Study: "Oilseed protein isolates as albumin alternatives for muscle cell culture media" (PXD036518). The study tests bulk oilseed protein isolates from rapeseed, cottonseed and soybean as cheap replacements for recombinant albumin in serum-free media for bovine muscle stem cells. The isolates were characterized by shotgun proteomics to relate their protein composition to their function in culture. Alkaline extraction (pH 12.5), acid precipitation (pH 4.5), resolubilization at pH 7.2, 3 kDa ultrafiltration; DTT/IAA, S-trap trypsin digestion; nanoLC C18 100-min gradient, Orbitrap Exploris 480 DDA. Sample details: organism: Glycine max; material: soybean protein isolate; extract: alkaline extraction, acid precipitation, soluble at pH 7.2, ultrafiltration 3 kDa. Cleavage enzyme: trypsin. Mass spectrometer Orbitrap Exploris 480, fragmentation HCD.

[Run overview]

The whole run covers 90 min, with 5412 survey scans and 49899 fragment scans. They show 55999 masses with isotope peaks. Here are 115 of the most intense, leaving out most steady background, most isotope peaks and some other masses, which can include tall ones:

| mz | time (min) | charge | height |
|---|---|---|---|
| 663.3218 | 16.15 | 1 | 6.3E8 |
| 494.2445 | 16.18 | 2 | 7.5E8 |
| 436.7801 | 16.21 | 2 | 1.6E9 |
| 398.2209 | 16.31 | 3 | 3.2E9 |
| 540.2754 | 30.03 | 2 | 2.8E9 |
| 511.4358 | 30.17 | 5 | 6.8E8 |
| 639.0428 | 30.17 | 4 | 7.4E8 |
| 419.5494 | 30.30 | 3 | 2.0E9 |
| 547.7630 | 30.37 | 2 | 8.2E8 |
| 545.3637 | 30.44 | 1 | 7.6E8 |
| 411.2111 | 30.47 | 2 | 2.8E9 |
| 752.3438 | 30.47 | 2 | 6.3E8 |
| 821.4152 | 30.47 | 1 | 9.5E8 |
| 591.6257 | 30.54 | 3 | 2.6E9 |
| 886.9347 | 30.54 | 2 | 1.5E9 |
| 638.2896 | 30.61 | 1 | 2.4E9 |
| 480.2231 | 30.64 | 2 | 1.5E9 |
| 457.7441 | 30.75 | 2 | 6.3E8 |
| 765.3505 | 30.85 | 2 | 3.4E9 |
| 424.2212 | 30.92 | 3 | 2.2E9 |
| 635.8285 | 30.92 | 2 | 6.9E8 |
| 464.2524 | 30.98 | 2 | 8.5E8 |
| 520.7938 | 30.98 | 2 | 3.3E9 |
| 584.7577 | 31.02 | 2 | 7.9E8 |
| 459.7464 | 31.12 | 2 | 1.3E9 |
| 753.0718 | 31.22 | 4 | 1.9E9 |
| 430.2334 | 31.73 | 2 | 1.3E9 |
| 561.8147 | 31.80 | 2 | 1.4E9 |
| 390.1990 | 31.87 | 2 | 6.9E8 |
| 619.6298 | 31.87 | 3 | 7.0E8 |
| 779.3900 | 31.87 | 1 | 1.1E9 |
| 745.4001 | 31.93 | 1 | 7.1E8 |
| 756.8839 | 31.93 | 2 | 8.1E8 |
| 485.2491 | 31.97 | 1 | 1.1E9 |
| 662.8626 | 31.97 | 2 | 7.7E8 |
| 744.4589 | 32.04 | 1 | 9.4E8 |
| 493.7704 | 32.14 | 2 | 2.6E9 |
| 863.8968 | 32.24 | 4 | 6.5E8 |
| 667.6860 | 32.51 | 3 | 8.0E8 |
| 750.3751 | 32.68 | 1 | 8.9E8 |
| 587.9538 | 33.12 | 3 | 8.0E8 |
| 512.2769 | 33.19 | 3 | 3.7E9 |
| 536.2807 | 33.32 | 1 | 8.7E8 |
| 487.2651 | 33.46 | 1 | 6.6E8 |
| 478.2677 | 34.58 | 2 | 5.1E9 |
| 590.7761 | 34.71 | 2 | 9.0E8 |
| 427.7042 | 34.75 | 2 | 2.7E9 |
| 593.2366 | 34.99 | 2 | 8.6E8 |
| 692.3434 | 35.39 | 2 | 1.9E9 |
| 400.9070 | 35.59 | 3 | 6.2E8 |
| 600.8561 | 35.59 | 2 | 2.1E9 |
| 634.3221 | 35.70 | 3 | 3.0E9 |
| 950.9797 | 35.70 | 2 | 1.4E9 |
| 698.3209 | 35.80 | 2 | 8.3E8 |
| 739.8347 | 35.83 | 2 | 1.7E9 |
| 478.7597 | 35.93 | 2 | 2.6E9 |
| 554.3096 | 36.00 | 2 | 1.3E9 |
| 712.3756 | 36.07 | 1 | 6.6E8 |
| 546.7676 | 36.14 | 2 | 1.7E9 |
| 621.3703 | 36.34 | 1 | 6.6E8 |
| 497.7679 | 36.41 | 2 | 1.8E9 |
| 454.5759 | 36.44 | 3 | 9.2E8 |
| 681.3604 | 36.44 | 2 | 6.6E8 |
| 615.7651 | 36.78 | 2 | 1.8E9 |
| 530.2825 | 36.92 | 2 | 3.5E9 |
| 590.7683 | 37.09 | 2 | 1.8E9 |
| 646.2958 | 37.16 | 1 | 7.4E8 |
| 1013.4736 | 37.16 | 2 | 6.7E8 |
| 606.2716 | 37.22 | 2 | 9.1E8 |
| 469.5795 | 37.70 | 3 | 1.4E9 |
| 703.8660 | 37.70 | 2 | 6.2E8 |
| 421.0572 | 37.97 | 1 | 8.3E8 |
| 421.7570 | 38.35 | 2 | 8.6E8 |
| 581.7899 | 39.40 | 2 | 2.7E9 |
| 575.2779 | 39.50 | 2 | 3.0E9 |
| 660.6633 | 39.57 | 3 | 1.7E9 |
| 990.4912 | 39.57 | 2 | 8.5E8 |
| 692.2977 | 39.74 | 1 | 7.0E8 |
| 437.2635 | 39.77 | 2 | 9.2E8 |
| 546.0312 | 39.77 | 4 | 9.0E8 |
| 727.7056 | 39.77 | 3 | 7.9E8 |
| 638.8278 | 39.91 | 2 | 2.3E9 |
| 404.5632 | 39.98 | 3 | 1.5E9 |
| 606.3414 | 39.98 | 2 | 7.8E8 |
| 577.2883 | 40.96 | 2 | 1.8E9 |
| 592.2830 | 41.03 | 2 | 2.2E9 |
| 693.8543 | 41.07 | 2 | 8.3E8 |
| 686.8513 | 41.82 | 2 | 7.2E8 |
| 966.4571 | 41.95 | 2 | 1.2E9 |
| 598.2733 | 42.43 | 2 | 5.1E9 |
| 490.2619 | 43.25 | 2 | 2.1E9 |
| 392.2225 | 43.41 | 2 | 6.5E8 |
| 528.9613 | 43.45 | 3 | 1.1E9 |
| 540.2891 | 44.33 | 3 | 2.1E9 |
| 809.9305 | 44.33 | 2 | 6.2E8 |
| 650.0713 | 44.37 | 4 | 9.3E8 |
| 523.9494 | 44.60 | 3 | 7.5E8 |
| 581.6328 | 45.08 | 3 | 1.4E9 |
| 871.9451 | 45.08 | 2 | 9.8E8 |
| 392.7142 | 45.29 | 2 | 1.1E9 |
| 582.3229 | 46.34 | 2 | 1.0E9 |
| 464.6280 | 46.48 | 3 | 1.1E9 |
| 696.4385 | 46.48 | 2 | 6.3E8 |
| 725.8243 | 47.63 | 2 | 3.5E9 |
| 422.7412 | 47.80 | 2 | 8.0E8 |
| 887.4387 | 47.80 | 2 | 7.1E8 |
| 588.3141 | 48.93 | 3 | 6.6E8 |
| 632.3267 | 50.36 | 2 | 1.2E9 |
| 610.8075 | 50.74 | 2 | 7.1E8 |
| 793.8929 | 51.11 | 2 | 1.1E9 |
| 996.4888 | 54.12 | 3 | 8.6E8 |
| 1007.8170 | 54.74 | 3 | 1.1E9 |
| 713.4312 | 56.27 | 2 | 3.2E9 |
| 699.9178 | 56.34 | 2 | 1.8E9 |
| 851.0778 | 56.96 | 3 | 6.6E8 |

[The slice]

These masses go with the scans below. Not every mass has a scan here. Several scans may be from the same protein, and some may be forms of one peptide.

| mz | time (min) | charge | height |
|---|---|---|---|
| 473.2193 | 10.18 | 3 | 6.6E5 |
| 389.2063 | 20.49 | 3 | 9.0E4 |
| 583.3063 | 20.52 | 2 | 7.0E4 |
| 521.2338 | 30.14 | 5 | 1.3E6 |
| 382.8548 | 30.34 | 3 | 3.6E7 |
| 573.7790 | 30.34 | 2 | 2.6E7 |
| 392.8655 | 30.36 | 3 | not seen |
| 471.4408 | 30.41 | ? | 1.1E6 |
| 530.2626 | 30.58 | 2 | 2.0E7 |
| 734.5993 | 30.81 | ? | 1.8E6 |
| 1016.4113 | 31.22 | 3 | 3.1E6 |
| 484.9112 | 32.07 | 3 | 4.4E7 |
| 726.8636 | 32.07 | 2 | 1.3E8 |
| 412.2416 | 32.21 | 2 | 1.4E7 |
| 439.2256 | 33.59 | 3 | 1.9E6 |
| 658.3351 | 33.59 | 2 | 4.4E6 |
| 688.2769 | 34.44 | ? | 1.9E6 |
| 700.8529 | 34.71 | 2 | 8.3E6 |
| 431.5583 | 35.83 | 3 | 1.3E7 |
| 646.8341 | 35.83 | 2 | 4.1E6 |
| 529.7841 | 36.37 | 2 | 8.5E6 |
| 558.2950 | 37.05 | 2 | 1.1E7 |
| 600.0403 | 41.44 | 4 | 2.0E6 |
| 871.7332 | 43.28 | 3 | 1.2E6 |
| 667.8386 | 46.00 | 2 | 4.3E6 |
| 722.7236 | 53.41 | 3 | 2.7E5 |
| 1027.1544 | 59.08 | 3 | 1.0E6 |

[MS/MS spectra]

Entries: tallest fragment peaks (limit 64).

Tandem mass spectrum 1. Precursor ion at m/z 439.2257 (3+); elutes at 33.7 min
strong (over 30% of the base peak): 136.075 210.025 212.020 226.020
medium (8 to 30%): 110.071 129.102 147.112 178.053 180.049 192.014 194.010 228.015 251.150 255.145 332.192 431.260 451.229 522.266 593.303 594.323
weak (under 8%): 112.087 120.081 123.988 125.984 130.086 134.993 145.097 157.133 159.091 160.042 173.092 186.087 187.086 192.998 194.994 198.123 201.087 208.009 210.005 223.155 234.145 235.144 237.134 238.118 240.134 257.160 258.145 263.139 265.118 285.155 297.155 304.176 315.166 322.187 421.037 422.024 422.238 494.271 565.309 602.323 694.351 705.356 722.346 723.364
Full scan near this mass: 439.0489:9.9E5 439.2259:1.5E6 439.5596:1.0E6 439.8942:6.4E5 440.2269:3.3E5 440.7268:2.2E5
Peaks accounted for: 147.112 y1 +K, 332.192 y3 +GQ, 431.260 y4 +V, 594.323 y5 +Y, 723.364 y6 +E, 251.150 b2 +HL, 322.187 b3 +A, 451.229 b4 +E, 522.266 b5 +A, 593.303 b6 +A, 297.155 b6²⁺, 722.346 b7 +E, 129.102 y1-H2O, 130.086 y1-NH3, 257.160 y2-H2O, 258.145 y2-NH3, 315.166 y3-NH3, 705.356 y6-H2O, 304.176 b3-H2O, 223.155 a2, 494.271 a5, 565.309 a6, 694.351 a7, 285.155 internal-VGQ, 110.071 imm H, 136.075 imm Y
Top hit: HLAEAAEYVGQK, high
From: P24 oleosin isoform B (P29531)

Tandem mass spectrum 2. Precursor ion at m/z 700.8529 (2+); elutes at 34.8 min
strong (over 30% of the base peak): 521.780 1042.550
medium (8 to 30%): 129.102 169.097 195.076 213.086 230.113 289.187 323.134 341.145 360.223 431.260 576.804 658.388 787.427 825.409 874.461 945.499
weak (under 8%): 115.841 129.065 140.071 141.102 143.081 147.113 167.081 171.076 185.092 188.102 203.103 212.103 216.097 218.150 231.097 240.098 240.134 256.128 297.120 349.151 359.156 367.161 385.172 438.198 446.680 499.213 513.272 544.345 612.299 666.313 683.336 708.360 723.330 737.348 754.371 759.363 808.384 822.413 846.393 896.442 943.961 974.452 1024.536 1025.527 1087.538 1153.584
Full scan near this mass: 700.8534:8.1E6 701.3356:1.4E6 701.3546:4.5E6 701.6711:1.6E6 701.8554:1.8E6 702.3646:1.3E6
Peaks accounted for: 147.113 y1 +K, 218.150 y2 +A, 289.187 y3 +A, 360.223 y4 +A, 431.260 y5 +A, 544.345 y6 +L, 658.388 y7 +N, 787.427 y8 +E, 874.461 y9 +S, 945.499 y10 +A, 1042.550 y11 +P, 521.780 y11²⁺, 231.097 b2 +ET, 359.156 b3 +Q, 129.102 y1-H2O, 1024.536 y11-H2O, 1025.527 y11-NH3, 1153.584 y12-NH3, 576.804 y12-H2O²⁺, 213.086 b2-H2O, 341.145 b3-H2O, 438.198 b4-H2O, 203.103 a2, 141.102 internal-PA-CO, 143.081 internal-AA, 169.097 internal-PA, 212.103 internal-TQ-H2O, 230.113 internal-TQ, 256.128 internal-PAS, 385.172 internal-PASE, 499.213 internal-PASEN, 612.299 internal-PASENL
Top hit: ETQPASENLAAAAK, high
From: P24 oleosin isoform B (P29531)

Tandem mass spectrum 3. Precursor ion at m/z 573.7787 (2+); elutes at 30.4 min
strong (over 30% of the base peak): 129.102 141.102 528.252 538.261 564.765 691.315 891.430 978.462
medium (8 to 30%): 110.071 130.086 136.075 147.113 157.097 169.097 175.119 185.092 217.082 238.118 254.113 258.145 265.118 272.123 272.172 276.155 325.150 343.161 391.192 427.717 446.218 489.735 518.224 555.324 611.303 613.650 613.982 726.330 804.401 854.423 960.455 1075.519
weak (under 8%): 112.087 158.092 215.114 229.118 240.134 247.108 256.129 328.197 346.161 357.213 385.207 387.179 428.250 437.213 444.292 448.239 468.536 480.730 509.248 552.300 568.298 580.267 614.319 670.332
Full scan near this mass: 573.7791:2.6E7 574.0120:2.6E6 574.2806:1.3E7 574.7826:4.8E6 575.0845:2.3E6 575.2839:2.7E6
Peaks accounted for: 175.119 y1 +R, 391.192 y3 +SE, 528.252 y4 +H, 691.315 y5 +Y, 346.161 y5²⁺, 804.401 y6 +I, 891.430 y7 +S, 446.218 y7²⁺, 978.462 y8 +S, 489.735 y8²⁺, 1075.519 y9 +P, 538.261 y9²⁺, 169.097 b2 +AP, 256.129 b3 +S, 343.161 b4 +S, 158.092 y1-NH3, 437.213 y7-H2O²⁺, 960.455 y8-H2O, 480.730 y8-H2O²⁺, 238.118 b3-H2O, 325.150 b4-H2O, 141.102 a2, 157.097 internal-PS-CO, 185.092 internal-PS, 217.082 internal-SE, 254.113 internal-PSS-H2O, 272.123 internal-PSS, 385.207 internal-PSSI, 110.071 imm H, 112.087 imm R-NH3, 136.075 imm Y
Top hit: APSSIYHSER, high
From: P24 oleosin isoform B (P29531)

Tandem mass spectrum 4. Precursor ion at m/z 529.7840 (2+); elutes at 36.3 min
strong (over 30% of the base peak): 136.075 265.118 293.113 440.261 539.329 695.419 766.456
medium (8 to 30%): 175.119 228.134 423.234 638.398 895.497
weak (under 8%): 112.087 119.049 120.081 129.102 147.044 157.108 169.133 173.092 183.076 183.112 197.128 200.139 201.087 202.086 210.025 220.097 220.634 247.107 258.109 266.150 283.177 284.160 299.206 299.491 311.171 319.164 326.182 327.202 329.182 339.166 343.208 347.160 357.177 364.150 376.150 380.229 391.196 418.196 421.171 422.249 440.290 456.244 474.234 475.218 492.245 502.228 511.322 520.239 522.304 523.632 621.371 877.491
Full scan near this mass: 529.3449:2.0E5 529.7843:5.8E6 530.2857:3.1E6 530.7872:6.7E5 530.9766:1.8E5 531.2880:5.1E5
Peaks accounted for: 175.119 y1 +R, 343.208 y3 +PA, 440.261 y4 +P, 539.329 y5 +V, 638.398 y6 +V, 695.419 y7 +G, 766.456 y8 +A, 895.497 y9 +E, 293.113 b2 +YE, 364.150 b3 +A, 421.171 b4 +G, 520.239 b5 +V, 157.108 y1-H2O, 326.182 y3-NH3, 422.249 y4-H2O, 423.234 y4-NH3, 522.304 y5-NH3, 621.371 y6-NH3, 877.491 y9-H2O, 502.228 b5-H2O, 265.118 a2, 492.245 a5, 169.133 internal-VP-CO, 173.092 internal-EA-CO, 183.076 internal-EA-H2O, 197.128 internal-VP, 201.087 internal-EA, 228.134 internal-AGV, 258.109 internal-EAG, 266.150 internal-PPA, 327.202 internal-AGVV, 357.177 internal-EAGV, 112.087 imm R-NH3, 136.075 imm Y
Top hit: YEAGVVPPAR, high
From: P24 oleosin isoform B (P29531)

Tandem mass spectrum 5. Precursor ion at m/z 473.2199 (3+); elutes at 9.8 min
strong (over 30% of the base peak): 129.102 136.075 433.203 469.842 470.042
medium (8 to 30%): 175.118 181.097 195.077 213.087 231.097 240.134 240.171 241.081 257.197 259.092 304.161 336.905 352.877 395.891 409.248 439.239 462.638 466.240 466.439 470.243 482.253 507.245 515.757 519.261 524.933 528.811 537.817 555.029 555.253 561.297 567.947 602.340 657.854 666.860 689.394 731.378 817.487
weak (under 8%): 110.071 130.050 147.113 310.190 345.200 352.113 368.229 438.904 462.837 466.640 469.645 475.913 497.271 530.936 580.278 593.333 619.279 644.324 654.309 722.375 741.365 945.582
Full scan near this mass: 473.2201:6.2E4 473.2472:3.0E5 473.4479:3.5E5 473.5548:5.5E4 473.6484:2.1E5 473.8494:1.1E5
Peaks accounted for: 147.113 y1 +K, 515.757 y8²⁺, 580.278 y9²⁺ +E, 259.092 b2 +EE, 129.102 y1-H2O, 507.245 y8-NH3²⁺, 241.081 b2-H2O, 231.097 a2
Top hit: EEEEEDERKPK, very low
From: Uncharacterized protein (HID58_081242, A0ABQ7Y771, Brassica napus), if the peptide is right

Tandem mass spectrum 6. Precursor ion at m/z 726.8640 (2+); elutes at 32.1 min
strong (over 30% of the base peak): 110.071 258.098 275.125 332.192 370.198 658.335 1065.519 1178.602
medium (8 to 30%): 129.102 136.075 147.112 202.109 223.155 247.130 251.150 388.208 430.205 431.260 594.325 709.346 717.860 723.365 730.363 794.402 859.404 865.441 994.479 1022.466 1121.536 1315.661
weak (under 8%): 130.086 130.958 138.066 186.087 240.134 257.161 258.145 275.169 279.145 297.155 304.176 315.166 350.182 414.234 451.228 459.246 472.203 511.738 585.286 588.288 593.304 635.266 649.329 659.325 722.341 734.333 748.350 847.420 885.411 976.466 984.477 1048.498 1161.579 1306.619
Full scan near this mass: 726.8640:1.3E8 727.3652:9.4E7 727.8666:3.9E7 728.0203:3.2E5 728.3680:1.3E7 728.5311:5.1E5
Relative to scan 1, the neutral mass is about 137.06 Da heavier. Shared peaks include that scan's y1, y3, y4, y5 and y6. Moved by the same mass: that scan's b2 to 388.208 (b3 here), b3 to 459.246 (b4 here), b4 to 588.288 (b5 here), b5 to 659.325 (b6 here), b6 to 730.363 (b7 here).
Peaks accounted for: 147.112 y1 +K, 275.169 y2 +Q, 332.192 y3 +G, 431.260 y4 +V, 594.325 y5 +Y, 723.365 y6 +E, 794.402 y7 +A, 865.441 y8 +A, 994.479 y9 +E, 1065.519 y10 +A, 1178.602 y11 +L, 1315.661 y12 +H, 658.335 y12²⁺, 275.125 b2 +HH, 388.208 b3 +L, 459.246 b4 +A, 588.288 b5 +E, 659.325 b6 +A, 730.363 b7 +A, 859.404 b8 +E, 430.205 b8²⁺, 1022.466 b9 +Y, 511.738 b9²⁺, 1121.536 b10 +V, 1306.619 b12 +GQ, 129.102 y1-H2O, 130.086 y1-NH3, 257.161 y2-H2O, 258.145 y2-NH3, 315.166 y3-NH3, 414.234 y4-NH3, 976.466 y9-H2O, 1048.498 y10-NH3, 1161.579 y11-NH3, 649.329 y12-H2O²⁺, 370.198 b3-H2O, 247.130 a2, 717.860 prec-H2O²⁺, 186.087 internal-GQ, 223.155 internal-HL-CO, 251.150 internal-HL, 451.228 internal-HLAE, 110.071 imm H, 136.075 imm Y
Top hit: HHLAEAAEYVGQK, high
From: P24 oleosin isoform B (P29531)

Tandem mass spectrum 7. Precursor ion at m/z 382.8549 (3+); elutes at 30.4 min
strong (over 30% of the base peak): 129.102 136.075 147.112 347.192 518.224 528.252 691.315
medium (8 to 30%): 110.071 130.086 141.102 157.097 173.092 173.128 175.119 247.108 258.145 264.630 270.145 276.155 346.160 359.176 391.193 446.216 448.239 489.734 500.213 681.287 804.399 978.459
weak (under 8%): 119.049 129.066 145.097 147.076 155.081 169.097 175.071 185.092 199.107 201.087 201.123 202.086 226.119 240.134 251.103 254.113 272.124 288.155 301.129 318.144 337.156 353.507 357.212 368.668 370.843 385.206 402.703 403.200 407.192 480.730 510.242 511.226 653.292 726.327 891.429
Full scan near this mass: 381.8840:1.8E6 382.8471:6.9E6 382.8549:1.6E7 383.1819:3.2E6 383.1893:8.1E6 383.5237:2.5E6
Same neutral mass as scan 3, at another charge and at about the same time. The peaks in common include scan 3's y4, y5, y5²⁺, y6, y7, y7²⁺, y8 and y8²⁺.
Peaks accounted for: 175.119 y1 +R, 391.193 y3 +SE, 528.252 y4 +H, 264.630 y4²⁺, 691.315 y5 +Y, 346.160 y5²⁺, 804.399 y6 +I, 402.703 y6²⁺, 891.429 y7 +S, 446.216 y7²⁺, 978.459 y8 +S, 489.734 y8²⁺, 359.176 y9³⁺ +P, 169.097 b2 +AP, 510.242 y4-H2O, 511.226 y4-NH3, 337.156 y5-H2O²⁺, 480.730 y8-H2O²⁺, 141.102 a2, 147.076 internal-SS-CO, 157.097 internal-PS-CO, 173.128 internal-SI-CO, 175.071 internal-SS, 185.092 internal-PS, 201.123 internal-SI, 254.113 internal-PSS-H2O, 270.145 internal-SSI-H2O, 272.124 internal-PSS, 288.155 internal-SSI, 301.129 internal-YH, 385.206 internal-PSSI, 110.071 imm H, 136.075 imm Y
Top hit: APSSIYHSER, high
From: P24 oleosin isoform B (P29531)

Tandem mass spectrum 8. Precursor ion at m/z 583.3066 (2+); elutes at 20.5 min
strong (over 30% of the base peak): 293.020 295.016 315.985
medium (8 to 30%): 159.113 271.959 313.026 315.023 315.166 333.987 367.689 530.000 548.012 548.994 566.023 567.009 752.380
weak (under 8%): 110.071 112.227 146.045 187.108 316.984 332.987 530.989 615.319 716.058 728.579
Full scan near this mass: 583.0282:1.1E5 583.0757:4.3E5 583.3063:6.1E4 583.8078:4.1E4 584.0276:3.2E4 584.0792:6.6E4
Peaks accounted for: 615.319 y5, 752.380 y6 +H, 187.108 b2 +SV, 315.166 b3 +Q, 367.689 y6-H2O²⁺, 159.113 a2, 110.071 imm H
Top hit: SVQVHTTTHR, fairly high
From: P24 oleosin isoform B (P29531)

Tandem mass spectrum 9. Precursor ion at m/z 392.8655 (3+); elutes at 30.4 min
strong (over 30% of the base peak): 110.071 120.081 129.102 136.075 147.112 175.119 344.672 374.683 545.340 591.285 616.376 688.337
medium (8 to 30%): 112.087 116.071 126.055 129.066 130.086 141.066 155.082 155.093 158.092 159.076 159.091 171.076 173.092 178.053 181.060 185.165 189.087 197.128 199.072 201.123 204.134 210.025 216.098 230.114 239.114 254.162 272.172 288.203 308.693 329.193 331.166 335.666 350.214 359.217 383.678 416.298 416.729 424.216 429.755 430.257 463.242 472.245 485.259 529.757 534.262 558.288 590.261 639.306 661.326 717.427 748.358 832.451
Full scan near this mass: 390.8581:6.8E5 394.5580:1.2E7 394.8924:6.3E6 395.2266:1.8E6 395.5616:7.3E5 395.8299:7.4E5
Peaks accounted for: 175.119 y1 +R, 661.326 y6, 331.166 y6²⁺, 748.358 y7 +S, 374.683 y7²⁺, 424.216 y8²⁺ +V, 158.092 y1-NH3, 472.245 y9-NH3²⁺, 199.072 b2-H2O, 189.087 a2, 112.087 imm R-NH3
Top hit: ESLVSGGDKER, low
From: Uncharacterized protein (GLYMA_09G060800, K7LC32), if the peptide is right

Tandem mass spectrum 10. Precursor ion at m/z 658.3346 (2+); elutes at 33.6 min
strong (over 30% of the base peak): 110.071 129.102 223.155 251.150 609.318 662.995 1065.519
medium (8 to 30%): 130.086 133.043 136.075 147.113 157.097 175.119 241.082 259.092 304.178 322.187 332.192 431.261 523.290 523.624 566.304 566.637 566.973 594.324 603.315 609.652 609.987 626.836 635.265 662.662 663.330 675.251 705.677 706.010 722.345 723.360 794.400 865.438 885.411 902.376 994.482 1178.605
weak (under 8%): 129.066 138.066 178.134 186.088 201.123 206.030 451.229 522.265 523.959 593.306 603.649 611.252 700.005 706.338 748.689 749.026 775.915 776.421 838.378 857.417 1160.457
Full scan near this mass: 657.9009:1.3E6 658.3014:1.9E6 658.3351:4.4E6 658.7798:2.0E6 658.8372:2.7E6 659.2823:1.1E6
Same neutral mass as scan 1, at another charge and at about the same time. Recurring here: that scan's b5, b6, b7, y1, y3, y4, y5 and y6.
Peaks accounted for: 147.113 y1 +K, 332.192 y3 +GQ, 431.261 y4 +V, 594.324 y5 +Y, 723.360 y6 +E, 794.400 y7 +A, 865.438 y8 +A, 994.482 y9 +E, 1065.519 y10 +A, 1178.605 y11 +L, 251.150 b2 +HL, 322.187 b3 +A, 451.229 b4 +E, 522.265 b5 +A, 593.306 b6 +A, 722.345 b7 +E, 885.411 b8 +Y, 129.102 y1-H2O, 130.086 y1-NH3, 706.338 y6-NH3, 304.178 b3-H2O, 223.155 a2, 857.417 a8, 157.097 internal-VG, 186.088 internal-GQ, 110.071 imm H, 136.075 imm Y
Top hit: HLAEAAEYVGQK, high
From: P24 oleosin isoform B (P29531)

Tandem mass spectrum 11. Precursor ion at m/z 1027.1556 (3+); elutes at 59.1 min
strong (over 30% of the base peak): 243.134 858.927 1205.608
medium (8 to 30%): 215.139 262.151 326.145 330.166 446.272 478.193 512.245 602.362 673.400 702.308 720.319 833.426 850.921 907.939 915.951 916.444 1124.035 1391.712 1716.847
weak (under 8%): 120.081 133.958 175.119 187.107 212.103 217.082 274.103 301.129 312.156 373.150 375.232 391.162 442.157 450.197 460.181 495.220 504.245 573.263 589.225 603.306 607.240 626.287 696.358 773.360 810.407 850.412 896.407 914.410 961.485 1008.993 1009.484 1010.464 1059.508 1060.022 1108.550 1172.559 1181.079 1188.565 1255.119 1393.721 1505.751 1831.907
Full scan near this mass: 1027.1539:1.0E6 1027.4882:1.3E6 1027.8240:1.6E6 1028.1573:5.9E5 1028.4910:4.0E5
Peaks accounted for: -
Top hit: unassigned

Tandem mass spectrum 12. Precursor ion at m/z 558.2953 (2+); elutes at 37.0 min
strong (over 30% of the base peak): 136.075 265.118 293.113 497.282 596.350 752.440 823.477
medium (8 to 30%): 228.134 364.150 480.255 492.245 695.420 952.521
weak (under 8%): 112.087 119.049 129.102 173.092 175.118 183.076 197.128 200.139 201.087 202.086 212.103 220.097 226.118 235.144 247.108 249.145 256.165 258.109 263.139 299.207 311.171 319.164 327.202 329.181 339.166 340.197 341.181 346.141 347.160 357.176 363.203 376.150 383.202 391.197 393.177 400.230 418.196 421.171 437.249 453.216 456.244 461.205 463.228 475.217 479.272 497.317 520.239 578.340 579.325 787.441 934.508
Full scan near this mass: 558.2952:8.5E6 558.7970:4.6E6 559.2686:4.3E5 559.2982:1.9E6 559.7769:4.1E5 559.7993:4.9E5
Peaks accounted for: 175.118 y1 +R, 400.230 y4 +PGA, 497.282 y5 +P, 249.145 y5²⁺, 596.350 y6 +V, 695.420 y7 +V, 752.440 y8 +G, 823.477 y9 +A, 952.521 y10 +E, 293.113 b2 +YE, 364.150 b3 +A, 421.171 b4 +G, 520.239 b5 +V, 383.202 y4-NH3, 480.255 y5-NH3, 579.325 y6-NH3, 934.508 y10-H2O, 346.141 b3-H2O, 265.118 a2, 393.177 a4, 492.245 a5, 173.092 internal-EA-CO, 183.076 internal-EA-H2O, 197.128 internal-VP, 201.087 internal-EA, 226.118 internal-PGA, 228.134 internal-AGV, 256.165 internal-GVV, 258.109 internal-EAG, 327.202 internal-AGVV, 357.176 internal-EAGV, 112.087 imm R-NH3, 136.075 imm Y
Top hit: YEAGVVPPGAR, high
From: a variant or close relative of P24 oleosin isoform B (P29531)

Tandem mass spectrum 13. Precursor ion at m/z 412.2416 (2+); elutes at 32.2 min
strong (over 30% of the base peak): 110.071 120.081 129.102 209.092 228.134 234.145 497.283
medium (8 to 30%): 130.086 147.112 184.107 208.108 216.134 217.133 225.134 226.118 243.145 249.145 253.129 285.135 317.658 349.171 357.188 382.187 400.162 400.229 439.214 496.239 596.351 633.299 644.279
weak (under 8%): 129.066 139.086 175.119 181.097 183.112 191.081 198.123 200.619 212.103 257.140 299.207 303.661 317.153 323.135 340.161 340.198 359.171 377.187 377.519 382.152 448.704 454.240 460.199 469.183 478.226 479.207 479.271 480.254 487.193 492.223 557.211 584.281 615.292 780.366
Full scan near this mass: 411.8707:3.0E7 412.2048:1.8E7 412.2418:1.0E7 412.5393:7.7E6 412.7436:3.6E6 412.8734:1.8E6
Against scan 12, this peptide measures about 292.11 Da lighter. The peaks in common include that scan's y1, y4, y5, y5²⁺ and y6. Moved by the same mass: scan 12's b4 to 129.066 (b2 here), b5 to 228.134 (b3 here).
Peaks accounted for: 175.119 y1 +R, 400.229 y4 +PGA, 200.619 y4²⁺, 497.283 y5 +P, 249.145 y5²⁺, 596.351 y6 +V, 129.066 b2 +AG, 228.134 b3 +V, 480.254 y5-NH3, 226.118 internal-PGA
Top hit: AGVVPPGAR, high
From: a variant or close relative of P24 oleosin isoform B (P29531)

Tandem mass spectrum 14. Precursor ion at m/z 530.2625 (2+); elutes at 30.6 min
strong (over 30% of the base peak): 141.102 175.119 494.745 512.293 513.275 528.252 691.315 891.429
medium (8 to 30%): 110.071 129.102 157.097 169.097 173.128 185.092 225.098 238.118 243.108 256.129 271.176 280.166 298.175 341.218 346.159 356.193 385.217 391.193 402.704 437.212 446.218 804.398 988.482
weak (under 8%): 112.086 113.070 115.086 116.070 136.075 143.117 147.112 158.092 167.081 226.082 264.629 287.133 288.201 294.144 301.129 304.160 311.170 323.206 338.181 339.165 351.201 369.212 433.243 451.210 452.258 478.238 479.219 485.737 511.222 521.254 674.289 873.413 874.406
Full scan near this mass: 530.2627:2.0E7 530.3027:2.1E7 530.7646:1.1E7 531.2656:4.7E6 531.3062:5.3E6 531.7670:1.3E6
Peaks accounted for: 175.119 y1 +R, 304.160 y2 +E, 391.193 y3 +S, 528.252 y4 +H, 264.629 y4²⁺, 691.315 y5 +Y, 346.159 y5²⁺, 804.398 y6 +I, 402.704 y6²⁺, 891.429 y7 +S, 446.218 y7²⁺, 988.482 y8 +P, 494.745 y8²⁺, 169.097 b2 +AP, 256.129 b3 +S, 369.212 b4 +I, 158.092 y1-NH3, 287.133 y2-NH3, 511.222 y4-NH3, 674.289 y5-NH3, 873.413 y7-H2O, 874.406 y7-NH3, 437.212 y7-H2O²⁺, 485.737 y8-H2O²⁺, 238.118 b3-H2O, 351.201 b4-H2O, 141.102 a2, 341.218 a4, 521.254 prec-H2O²⁺, 157.097 internal-PS-CO, 167.081 internal-PS-H2O, 185.092 internal-PS, 225.098 internal-HS, 280.166 internal-PSI-H2O, 298.175 internal-PSI, 301.129 internal-YH, 110.071 imm H, 112.086 imm R-NH3, 136.075 imm Y
Top hit: APSIYHSER, high
From: a variant or close relative of P24 oleosin isoform B (P29531)

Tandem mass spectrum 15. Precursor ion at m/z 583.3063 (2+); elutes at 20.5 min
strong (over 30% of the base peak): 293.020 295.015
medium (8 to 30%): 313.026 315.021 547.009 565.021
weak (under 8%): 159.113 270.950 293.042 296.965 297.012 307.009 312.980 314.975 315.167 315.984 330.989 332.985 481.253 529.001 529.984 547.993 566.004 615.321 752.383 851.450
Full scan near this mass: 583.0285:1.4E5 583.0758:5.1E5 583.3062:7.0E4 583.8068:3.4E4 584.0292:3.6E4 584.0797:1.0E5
Same precursor as scan 8 and at about the same time. Shared peaks include scan 8's b3, y5 and y6.
Peaks accounted for: 615.321 y5, 752.383 y6 +H, 851.450 y7 +V, 315.167 b3 +SVQ, 481.253 y8-H2O²⁺, 159.113 a2
Top hit: SVQVHTTTHR, medium
From: P24 oleosin isoform B (P29531), if the peptide is right

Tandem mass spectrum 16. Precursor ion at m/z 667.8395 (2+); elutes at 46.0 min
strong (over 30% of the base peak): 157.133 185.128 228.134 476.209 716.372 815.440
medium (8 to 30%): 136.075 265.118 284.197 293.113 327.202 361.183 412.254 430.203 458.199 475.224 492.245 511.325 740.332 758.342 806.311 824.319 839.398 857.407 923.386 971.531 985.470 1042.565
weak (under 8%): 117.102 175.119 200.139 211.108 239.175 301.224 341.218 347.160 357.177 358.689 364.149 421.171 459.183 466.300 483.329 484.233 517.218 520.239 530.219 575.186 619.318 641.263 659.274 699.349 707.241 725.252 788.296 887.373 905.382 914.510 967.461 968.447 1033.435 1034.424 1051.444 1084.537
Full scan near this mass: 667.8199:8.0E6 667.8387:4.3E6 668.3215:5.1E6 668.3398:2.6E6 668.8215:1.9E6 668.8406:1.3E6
Relative to scan 4, this peptide measures about 276.11 Da heavier. The peaks in common include scan 4's b2, b3, b4 and b5. Moved by the same mass: that scan's y5 to 815.440 (y7 here), y6 to 914.510 (y8 here), y7 to 971.531 (y9 here), y8 to 1042.565 (y10 here).
Peaks accounted for: 358.689 y6²⁺, 815.440 y7 +V, 914.510 y8 +V, 971.531 y9 +G, 1042.565 y10 +A, 293.113 b2 +YE, 364.149 b3 +A, 421.171 b4 +G, 520.239 b5 +V, 699.349 y6-NH3, 265.118 a2, 492.245 a5, 228.134 internal-AGV, 327.202 internal-AGVV, 357.177 internal-EAGV, 136.075 imm Y
Top hit: YEAGVVPPARFE, high
From: P24 oleosin isoform B (P29531)

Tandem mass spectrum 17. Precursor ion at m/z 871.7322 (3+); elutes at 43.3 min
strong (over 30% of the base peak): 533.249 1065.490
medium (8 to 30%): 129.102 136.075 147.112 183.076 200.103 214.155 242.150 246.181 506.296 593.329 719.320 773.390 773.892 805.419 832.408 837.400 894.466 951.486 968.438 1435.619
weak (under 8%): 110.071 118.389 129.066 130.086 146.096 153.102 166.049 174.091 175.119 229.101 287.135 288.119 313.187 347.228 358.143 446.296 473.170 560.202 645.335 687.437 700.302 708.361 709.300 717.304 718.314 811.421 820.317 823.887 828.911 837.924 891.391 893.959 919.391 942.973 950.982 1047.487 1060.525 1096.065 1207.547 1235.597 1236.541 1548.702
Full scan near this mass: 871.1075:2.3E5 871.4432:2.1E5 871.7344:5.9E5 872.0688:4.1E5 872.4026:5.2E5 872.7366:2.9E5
Peaks accounted for: 147.112 y1 +K, 246.181 y2 +V, 506.296 y4 +PY, 593.329 y5 +S, 708.361 y6 +D, 837.400 y7 +E, 968.438 y8 +M, 1065.490 y9 +P, 533.249 y9²⁺, 1235.597 y11 +GL, 1207.547 y22²⁺, 200.103 b2 +AQ, 287.135 b3 +S, 717.304 b7, 1435.619 b14, 718.314 b14²⁺, 1548.702 b15 +L, 129.102 y1-H2O, 130.086 y1-NH3, 1047.487 y9-H2O, 183.076 b2-NH3, 709.300 b14-H2O²⁺, 229.101 internal-PM, 288.119 internal-TEG, 358.143 internal-PME, 473.170 internal-PMED, 560.202 internal-PMEDS, 136.075 imm Y
Top hit: AQSDESVKESSTEGLPMEDSPYVK, high
From: Seed maturation protein PM21 (PM21, Q9S7N8)

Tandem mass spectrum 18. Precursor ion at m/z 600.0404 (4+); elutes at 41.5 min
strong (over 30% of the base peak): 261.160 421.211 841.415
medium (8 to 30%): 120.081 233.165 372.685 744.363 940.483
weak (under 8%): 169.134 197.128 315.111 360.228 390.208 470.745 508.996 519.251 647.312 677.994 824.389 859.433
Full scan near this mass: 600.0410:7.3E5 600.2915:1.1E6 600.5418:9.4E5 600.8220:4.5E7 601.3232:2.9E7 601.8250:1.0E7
Peaks accounted for: 261.160 y3 +GGK, 647.312 y6 +EEQ, 744.363 y7 +P, 372.685 y7²⁺, 841.415 y8 +P, 421.211 y8²⁺, 824.389 y8-NH3
Top hit: MLNVWSHPESYVLPPEEQGGK, low
From: hypothetical protein (DARMORV10_C09P19460.1, A0A816IXJ5, Brassica napus), if the peptide is right

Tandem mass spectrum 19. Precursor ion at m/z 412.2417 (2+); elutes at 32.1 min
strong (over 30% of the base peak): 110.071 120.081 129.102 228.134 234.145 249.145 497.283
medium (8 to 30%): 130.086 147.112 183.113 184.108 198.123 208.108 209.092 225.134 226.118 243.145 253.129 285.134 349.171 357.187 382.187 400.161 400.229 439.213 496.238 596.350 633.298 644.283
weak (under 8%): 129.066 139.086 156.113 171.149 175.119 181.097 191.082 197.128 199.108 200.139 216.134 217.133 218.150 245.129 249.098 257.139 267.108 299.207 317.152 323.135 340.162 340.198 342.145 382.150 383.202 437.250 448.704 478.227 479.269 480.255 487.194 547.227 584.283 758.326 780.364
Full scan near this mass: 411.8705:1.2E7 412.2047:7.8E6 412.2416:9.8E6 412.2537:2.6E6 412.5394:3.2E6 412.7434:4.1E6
The same precursor as scan 13 and at about the same time. Recurring here: that scan's b2, b3, y1, y4, y5, y5²⁺ and y6.
Peaks accounted for: 175.119 y1 +R, 400.229 y4 +PGA, 497.283 y5 +P, 249.145 y5²⁺, 596.350 y6 +V, 129.066 b2 +AG, 228.134 b3 +V, 383.202 y4-NH3, 480.255 y5-NH3, 200.139 a3, 226.118 internal-PGA
Top hit: AGVVPPGAR, high
From: a variant or close relative of P24 oleosin isoform B (P29531)

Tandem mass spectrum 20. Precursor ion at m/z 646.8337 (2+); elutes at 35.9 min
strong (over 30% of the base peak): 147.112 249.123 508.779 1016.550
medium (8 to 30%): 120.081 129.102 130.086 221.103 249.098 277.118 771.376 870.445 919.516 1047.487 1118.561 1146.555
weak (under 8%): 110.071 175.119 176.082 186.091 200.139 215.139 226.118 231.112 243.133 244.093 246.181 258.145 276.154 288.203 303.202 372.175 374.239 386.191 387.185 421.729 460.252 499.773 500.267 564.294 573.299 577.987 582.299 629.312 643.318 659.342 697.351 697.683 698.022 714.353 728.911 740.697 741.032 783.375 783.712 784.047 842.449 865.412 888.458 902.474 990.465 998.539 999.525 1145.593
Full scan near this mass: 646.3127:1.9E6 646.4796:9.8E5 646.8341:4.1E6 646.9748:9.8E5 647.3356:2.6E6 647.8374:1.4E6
Peaks accounted for: 147.112 y1 +K, 246.181 y2 +V, 303.202 y3 +G, 374.239 y4 +A, 460.252 y8²⁺, 1016.550 y9 +P, 508.779 y9²⁺, 1145.593 y10 +E, 573.299 y10²⁺, 277.118 b2 +FE, 990.465 b8, 1047.487 b9 +G, 1146.555 b10 +V, 129.102 y1-H2O, 130.086 y1-NH3, 902.474 y8-NH3, 998.539 y9-H2O, 999.525 y9-NH3, 499.773 y9-H2O²⁺, 500.267 y9-NH3²⁺, 564.294 y10-H2O²⁺, 387.185 b6-NH3²⁺, 249.123 a2, 1118.561 a10, 643.318 internal-PPRYE, 714.353 internal-PPRYEA, 120.081 imm F
Top hit: FEPPRYEAGVK, high
From: a variant or close relative of P24 oleosin isoform B (P29531)

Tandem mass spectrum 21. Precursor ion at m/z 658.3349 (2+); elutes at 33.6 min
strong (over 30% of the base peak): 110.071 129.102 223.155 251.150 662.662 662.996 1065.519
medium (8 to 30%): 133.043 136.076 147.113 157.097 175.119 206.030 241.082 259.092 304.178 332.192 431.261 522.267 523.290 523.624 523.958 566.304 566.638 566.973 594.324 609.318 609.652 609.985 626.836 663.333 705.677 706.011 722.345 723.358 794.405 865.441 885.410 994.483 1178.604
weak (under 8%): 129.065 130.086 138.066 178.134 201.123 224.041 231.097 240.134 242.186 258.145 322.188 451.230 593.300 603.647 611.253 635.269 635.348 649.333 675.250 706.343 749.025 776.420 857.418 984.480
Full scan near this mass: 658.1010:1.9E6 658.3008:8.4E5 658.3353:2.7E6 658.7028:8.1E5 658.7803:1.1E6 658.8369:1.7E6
Same neutral mass as scan 1, at another charge and at about the same time. The peaks in common include scan 1's b4, b5, b6, b7, y1, y3, y4 and y5.
Peaks accounted for: 147.113 y1 +K, 332.192 y3 +GQ, 431.261 y4 +V, 594.324 y5 +Y, 794.405 y7 +AE, 865.441 y8 +A, 994.483 y9 +E, 1065.519 y10 +A, 1178.604 y11 +L, 251.150 b2 +HL, 322.188 b3 +A, 451.230 b4 +E, 522.267 b5 +A, 593.300 b6 +A, 722.345 b7 +E, 885.410 b8 +Y, 984.480 b9 +V, 129.102 y1-H2O, 130.086 y1-NH3, 258.145 y2-NH3, 706.343 y6-NH3, 304.178 b3-H2O, 223.155 a2, 857.418 a8, 649.333 prec-H2O²⁺, 157.097 internal-VG, 110.071 imm H, 136.076 imm Y
Top hit: HLAEAAEYVGQK, high
From: P24 oleosin isoform B (P29531)

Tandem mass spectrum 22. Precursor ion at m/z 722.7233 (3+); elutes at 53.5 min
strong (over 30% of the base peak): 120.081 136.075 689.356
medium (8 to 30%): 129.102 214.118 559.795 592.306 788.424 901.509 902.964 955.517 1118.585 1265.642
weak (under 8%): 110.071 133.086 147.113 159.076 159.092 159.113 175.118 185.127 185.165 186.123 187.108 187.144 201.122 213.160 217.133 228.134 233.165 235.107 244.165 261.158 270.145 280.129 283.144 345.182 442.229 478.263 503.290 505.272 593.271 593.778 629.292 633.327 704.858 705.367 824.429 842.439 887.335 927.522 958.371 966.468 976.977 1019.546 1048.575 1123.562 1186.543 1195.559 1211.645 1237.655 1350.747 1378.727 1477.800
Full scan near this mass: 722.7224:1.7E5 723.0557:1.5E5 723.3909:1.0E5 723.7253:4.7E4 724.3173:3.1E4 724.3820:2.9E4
Peaks accounted for: 175.118 y1 +R, 505.272 y5, 592.306 y6 +S, 689.356 y7 +P, 345.182 y7²⁺, 788.424 y8 +V, 901.509 y9 +L, 1048.575 y10 +F, 1211.645 y11 +Y, 842.439 b8, 955.517 b9 +I, 478.263 b9²⁺, 1118.585 b10 +Y, 559.795 b10²⁺, 1265.642 b11 +F, 633.327 b11²⁺, 1378.727 b12 +L, 1477.800 b13 +V, 824.429 b8-H2O, 187.108 a2, 927.522 a9, 1237.655 a11, 1350.747 a12, 185.165 internal-LV-CO, 201.122 internal-SI, 213.160 internal-LV, 233.165 internal-FL-CO, 261.158 internal-FL, 120.081 imm F, 136.075 imm Y
Top hit: VDRPVSTSIYFLVPSGSVSR, fairly high
From: DUF985 domain-containing protein (LOC100306492, I1LY74)

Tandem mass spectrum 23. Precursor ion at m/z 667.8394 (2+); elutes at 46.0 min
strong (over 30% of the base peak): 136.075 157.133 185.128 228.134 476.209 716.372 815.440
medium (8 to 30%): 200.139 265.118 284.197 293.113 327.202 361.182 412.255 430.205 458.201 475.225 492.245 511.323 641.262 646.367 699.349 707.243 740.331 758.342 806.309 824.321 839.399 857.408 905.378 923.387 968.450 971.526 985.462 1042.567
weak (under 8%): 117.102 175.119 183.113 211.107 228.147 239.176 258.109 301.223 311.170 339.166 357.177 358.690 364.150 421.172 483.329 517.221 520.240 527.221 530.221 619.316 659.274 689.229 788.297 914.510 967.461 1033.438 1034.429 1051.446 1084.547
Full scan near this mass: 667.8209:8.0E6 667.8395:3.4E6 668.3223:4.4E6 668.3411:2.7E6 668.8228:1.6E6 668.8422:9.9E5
The same precursor as scan 16 and at about the same time. Recurring here: scan 16's b3, b4, b5, y6²⁺, y7, y8, y9 and y10.
Peaks accounted for: 358.690 y6²⁺, 815.440 y7 +V, 914.510 y8 +V, 971.526 y9 +G, 1042.567 y10 +A, 293.113 b2 +YE, 364.150 b3 +A, 421.172 b4 +G, 520.240 b5 +V, 699.349 y6-NH3, 265.118 a2, 492.245 a5, 228.134 internal-AGV, 258.109 internal-EAG, 327.202 internal-AGVV, 357.177 internal-EAGV, 136.075 imm Y
Top hit: YEAGVVPPARFE, high
From: P24 oleosin isoform B (P29531)

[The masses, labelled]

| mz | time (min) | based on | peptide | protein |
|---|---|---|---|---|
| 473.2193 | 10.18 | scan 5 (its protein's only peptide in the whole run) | EEEEEDERKPK (only a guess) | Uncharacterized protein (A0ABQ7Y771), if the peptide is right (rests on one peptide) |
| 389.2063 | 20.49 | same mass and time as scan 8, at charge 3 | SVQVHTTTHR | P24 oleosin isoform B (P29531) |
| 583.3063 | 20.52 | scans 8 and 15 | SVQVHTTTHR | P24 oleosin isoform B (P29531) |
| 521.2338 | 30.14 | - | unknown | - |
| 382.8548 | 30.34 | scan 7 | APSSIYHSER | P24 oleosin isoform B (P29531) |
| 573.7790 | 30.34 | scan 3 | APSSIYHSER | P24 oleosin isoform B (P29531) |
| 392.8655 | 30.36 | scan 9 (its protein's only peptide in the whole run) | ESLVSGGDKER (uncertain) | Uncharacterized protein (K7LC32), if the peptide is right (rests on one peptide) |
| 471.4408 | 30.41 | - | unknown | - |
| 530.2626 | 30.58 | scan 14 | APSIYHSER | a variant or close relative of P24 oleosin isoform B (P29531) |
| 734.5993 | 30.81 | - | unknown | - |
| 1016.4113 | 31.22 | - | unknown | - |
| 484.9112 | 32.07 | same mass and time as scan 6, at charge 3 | HHLAEAAEYVGQK | P24 oleosin isoform B (P29531) |
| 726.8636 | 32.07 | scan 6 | HHLAEAAEYVGQK | P24 oleosin isoform B (P29531) |
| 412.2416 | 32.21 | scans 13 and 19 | AGVVPPGAR | a variant or close relative of P24 oleosin isoform B (P29531) |
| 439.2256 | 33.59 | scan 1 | HLAEAAEYVGQK | P24 oleosin isoform B (P29531) |
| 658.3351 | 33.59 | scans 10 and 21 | HLAEAAEYVGQK | P24 oleosin isoform B (P29531) |
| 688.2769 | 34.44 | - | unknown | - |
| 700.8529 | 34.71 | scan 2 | ETQPASENLAAAAK | P24 oleosin isoform B (P29531) |
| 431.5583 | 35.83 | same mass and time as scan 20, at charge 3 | FEPPRYEAGVK | a variant or close relative of P24 oleosin isoform B (P29531) |
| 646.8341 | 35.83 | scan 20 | FEPPRYEAGVK | a variant or close relative of P24 oleosin isoform B (P29531) |
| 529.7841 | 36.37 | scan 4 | YEAGVVPPAR | P24 oleosin isoform B (P29531) |
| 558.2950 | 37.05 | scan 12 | YEAGVVPPGAR | a variant or close relative of P24 oleosin isoform B (P29531) |
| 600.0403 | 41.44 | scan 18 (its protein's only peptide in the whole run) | MLNVWSHPESYVLPPEEQGGK (uncertain) | hypothetical protein (A0A816IXJ5), if the peptide is right (rests on one peptide) |
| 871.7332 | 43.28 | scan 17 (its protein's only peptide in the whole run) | AQSDESVKESSTEGLPMEDSPYVK | PM21 (rests on one peptide) |
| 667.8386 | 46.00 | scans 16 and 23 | YEAGVVPPARFE | P24 oleosin isoform B (P29531) |
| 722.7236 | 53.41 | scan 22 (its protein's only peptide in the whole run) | VDRPVSTSIYFLVPSGSVSR | DUF985 domain-containing protein (I1LY74) (rests on one peptide) |
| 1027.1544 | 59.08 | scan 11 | unknown | - |

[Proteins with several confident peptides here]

- Scans 1, 2, 3, 4, 6, 7, 8, 10, 12, 13, 14, 16, 19, 20, 21 and 23: 11 peptides of P24 oleosin isoform B (P29531) or of its close relatives. Scan 15 may belong here too.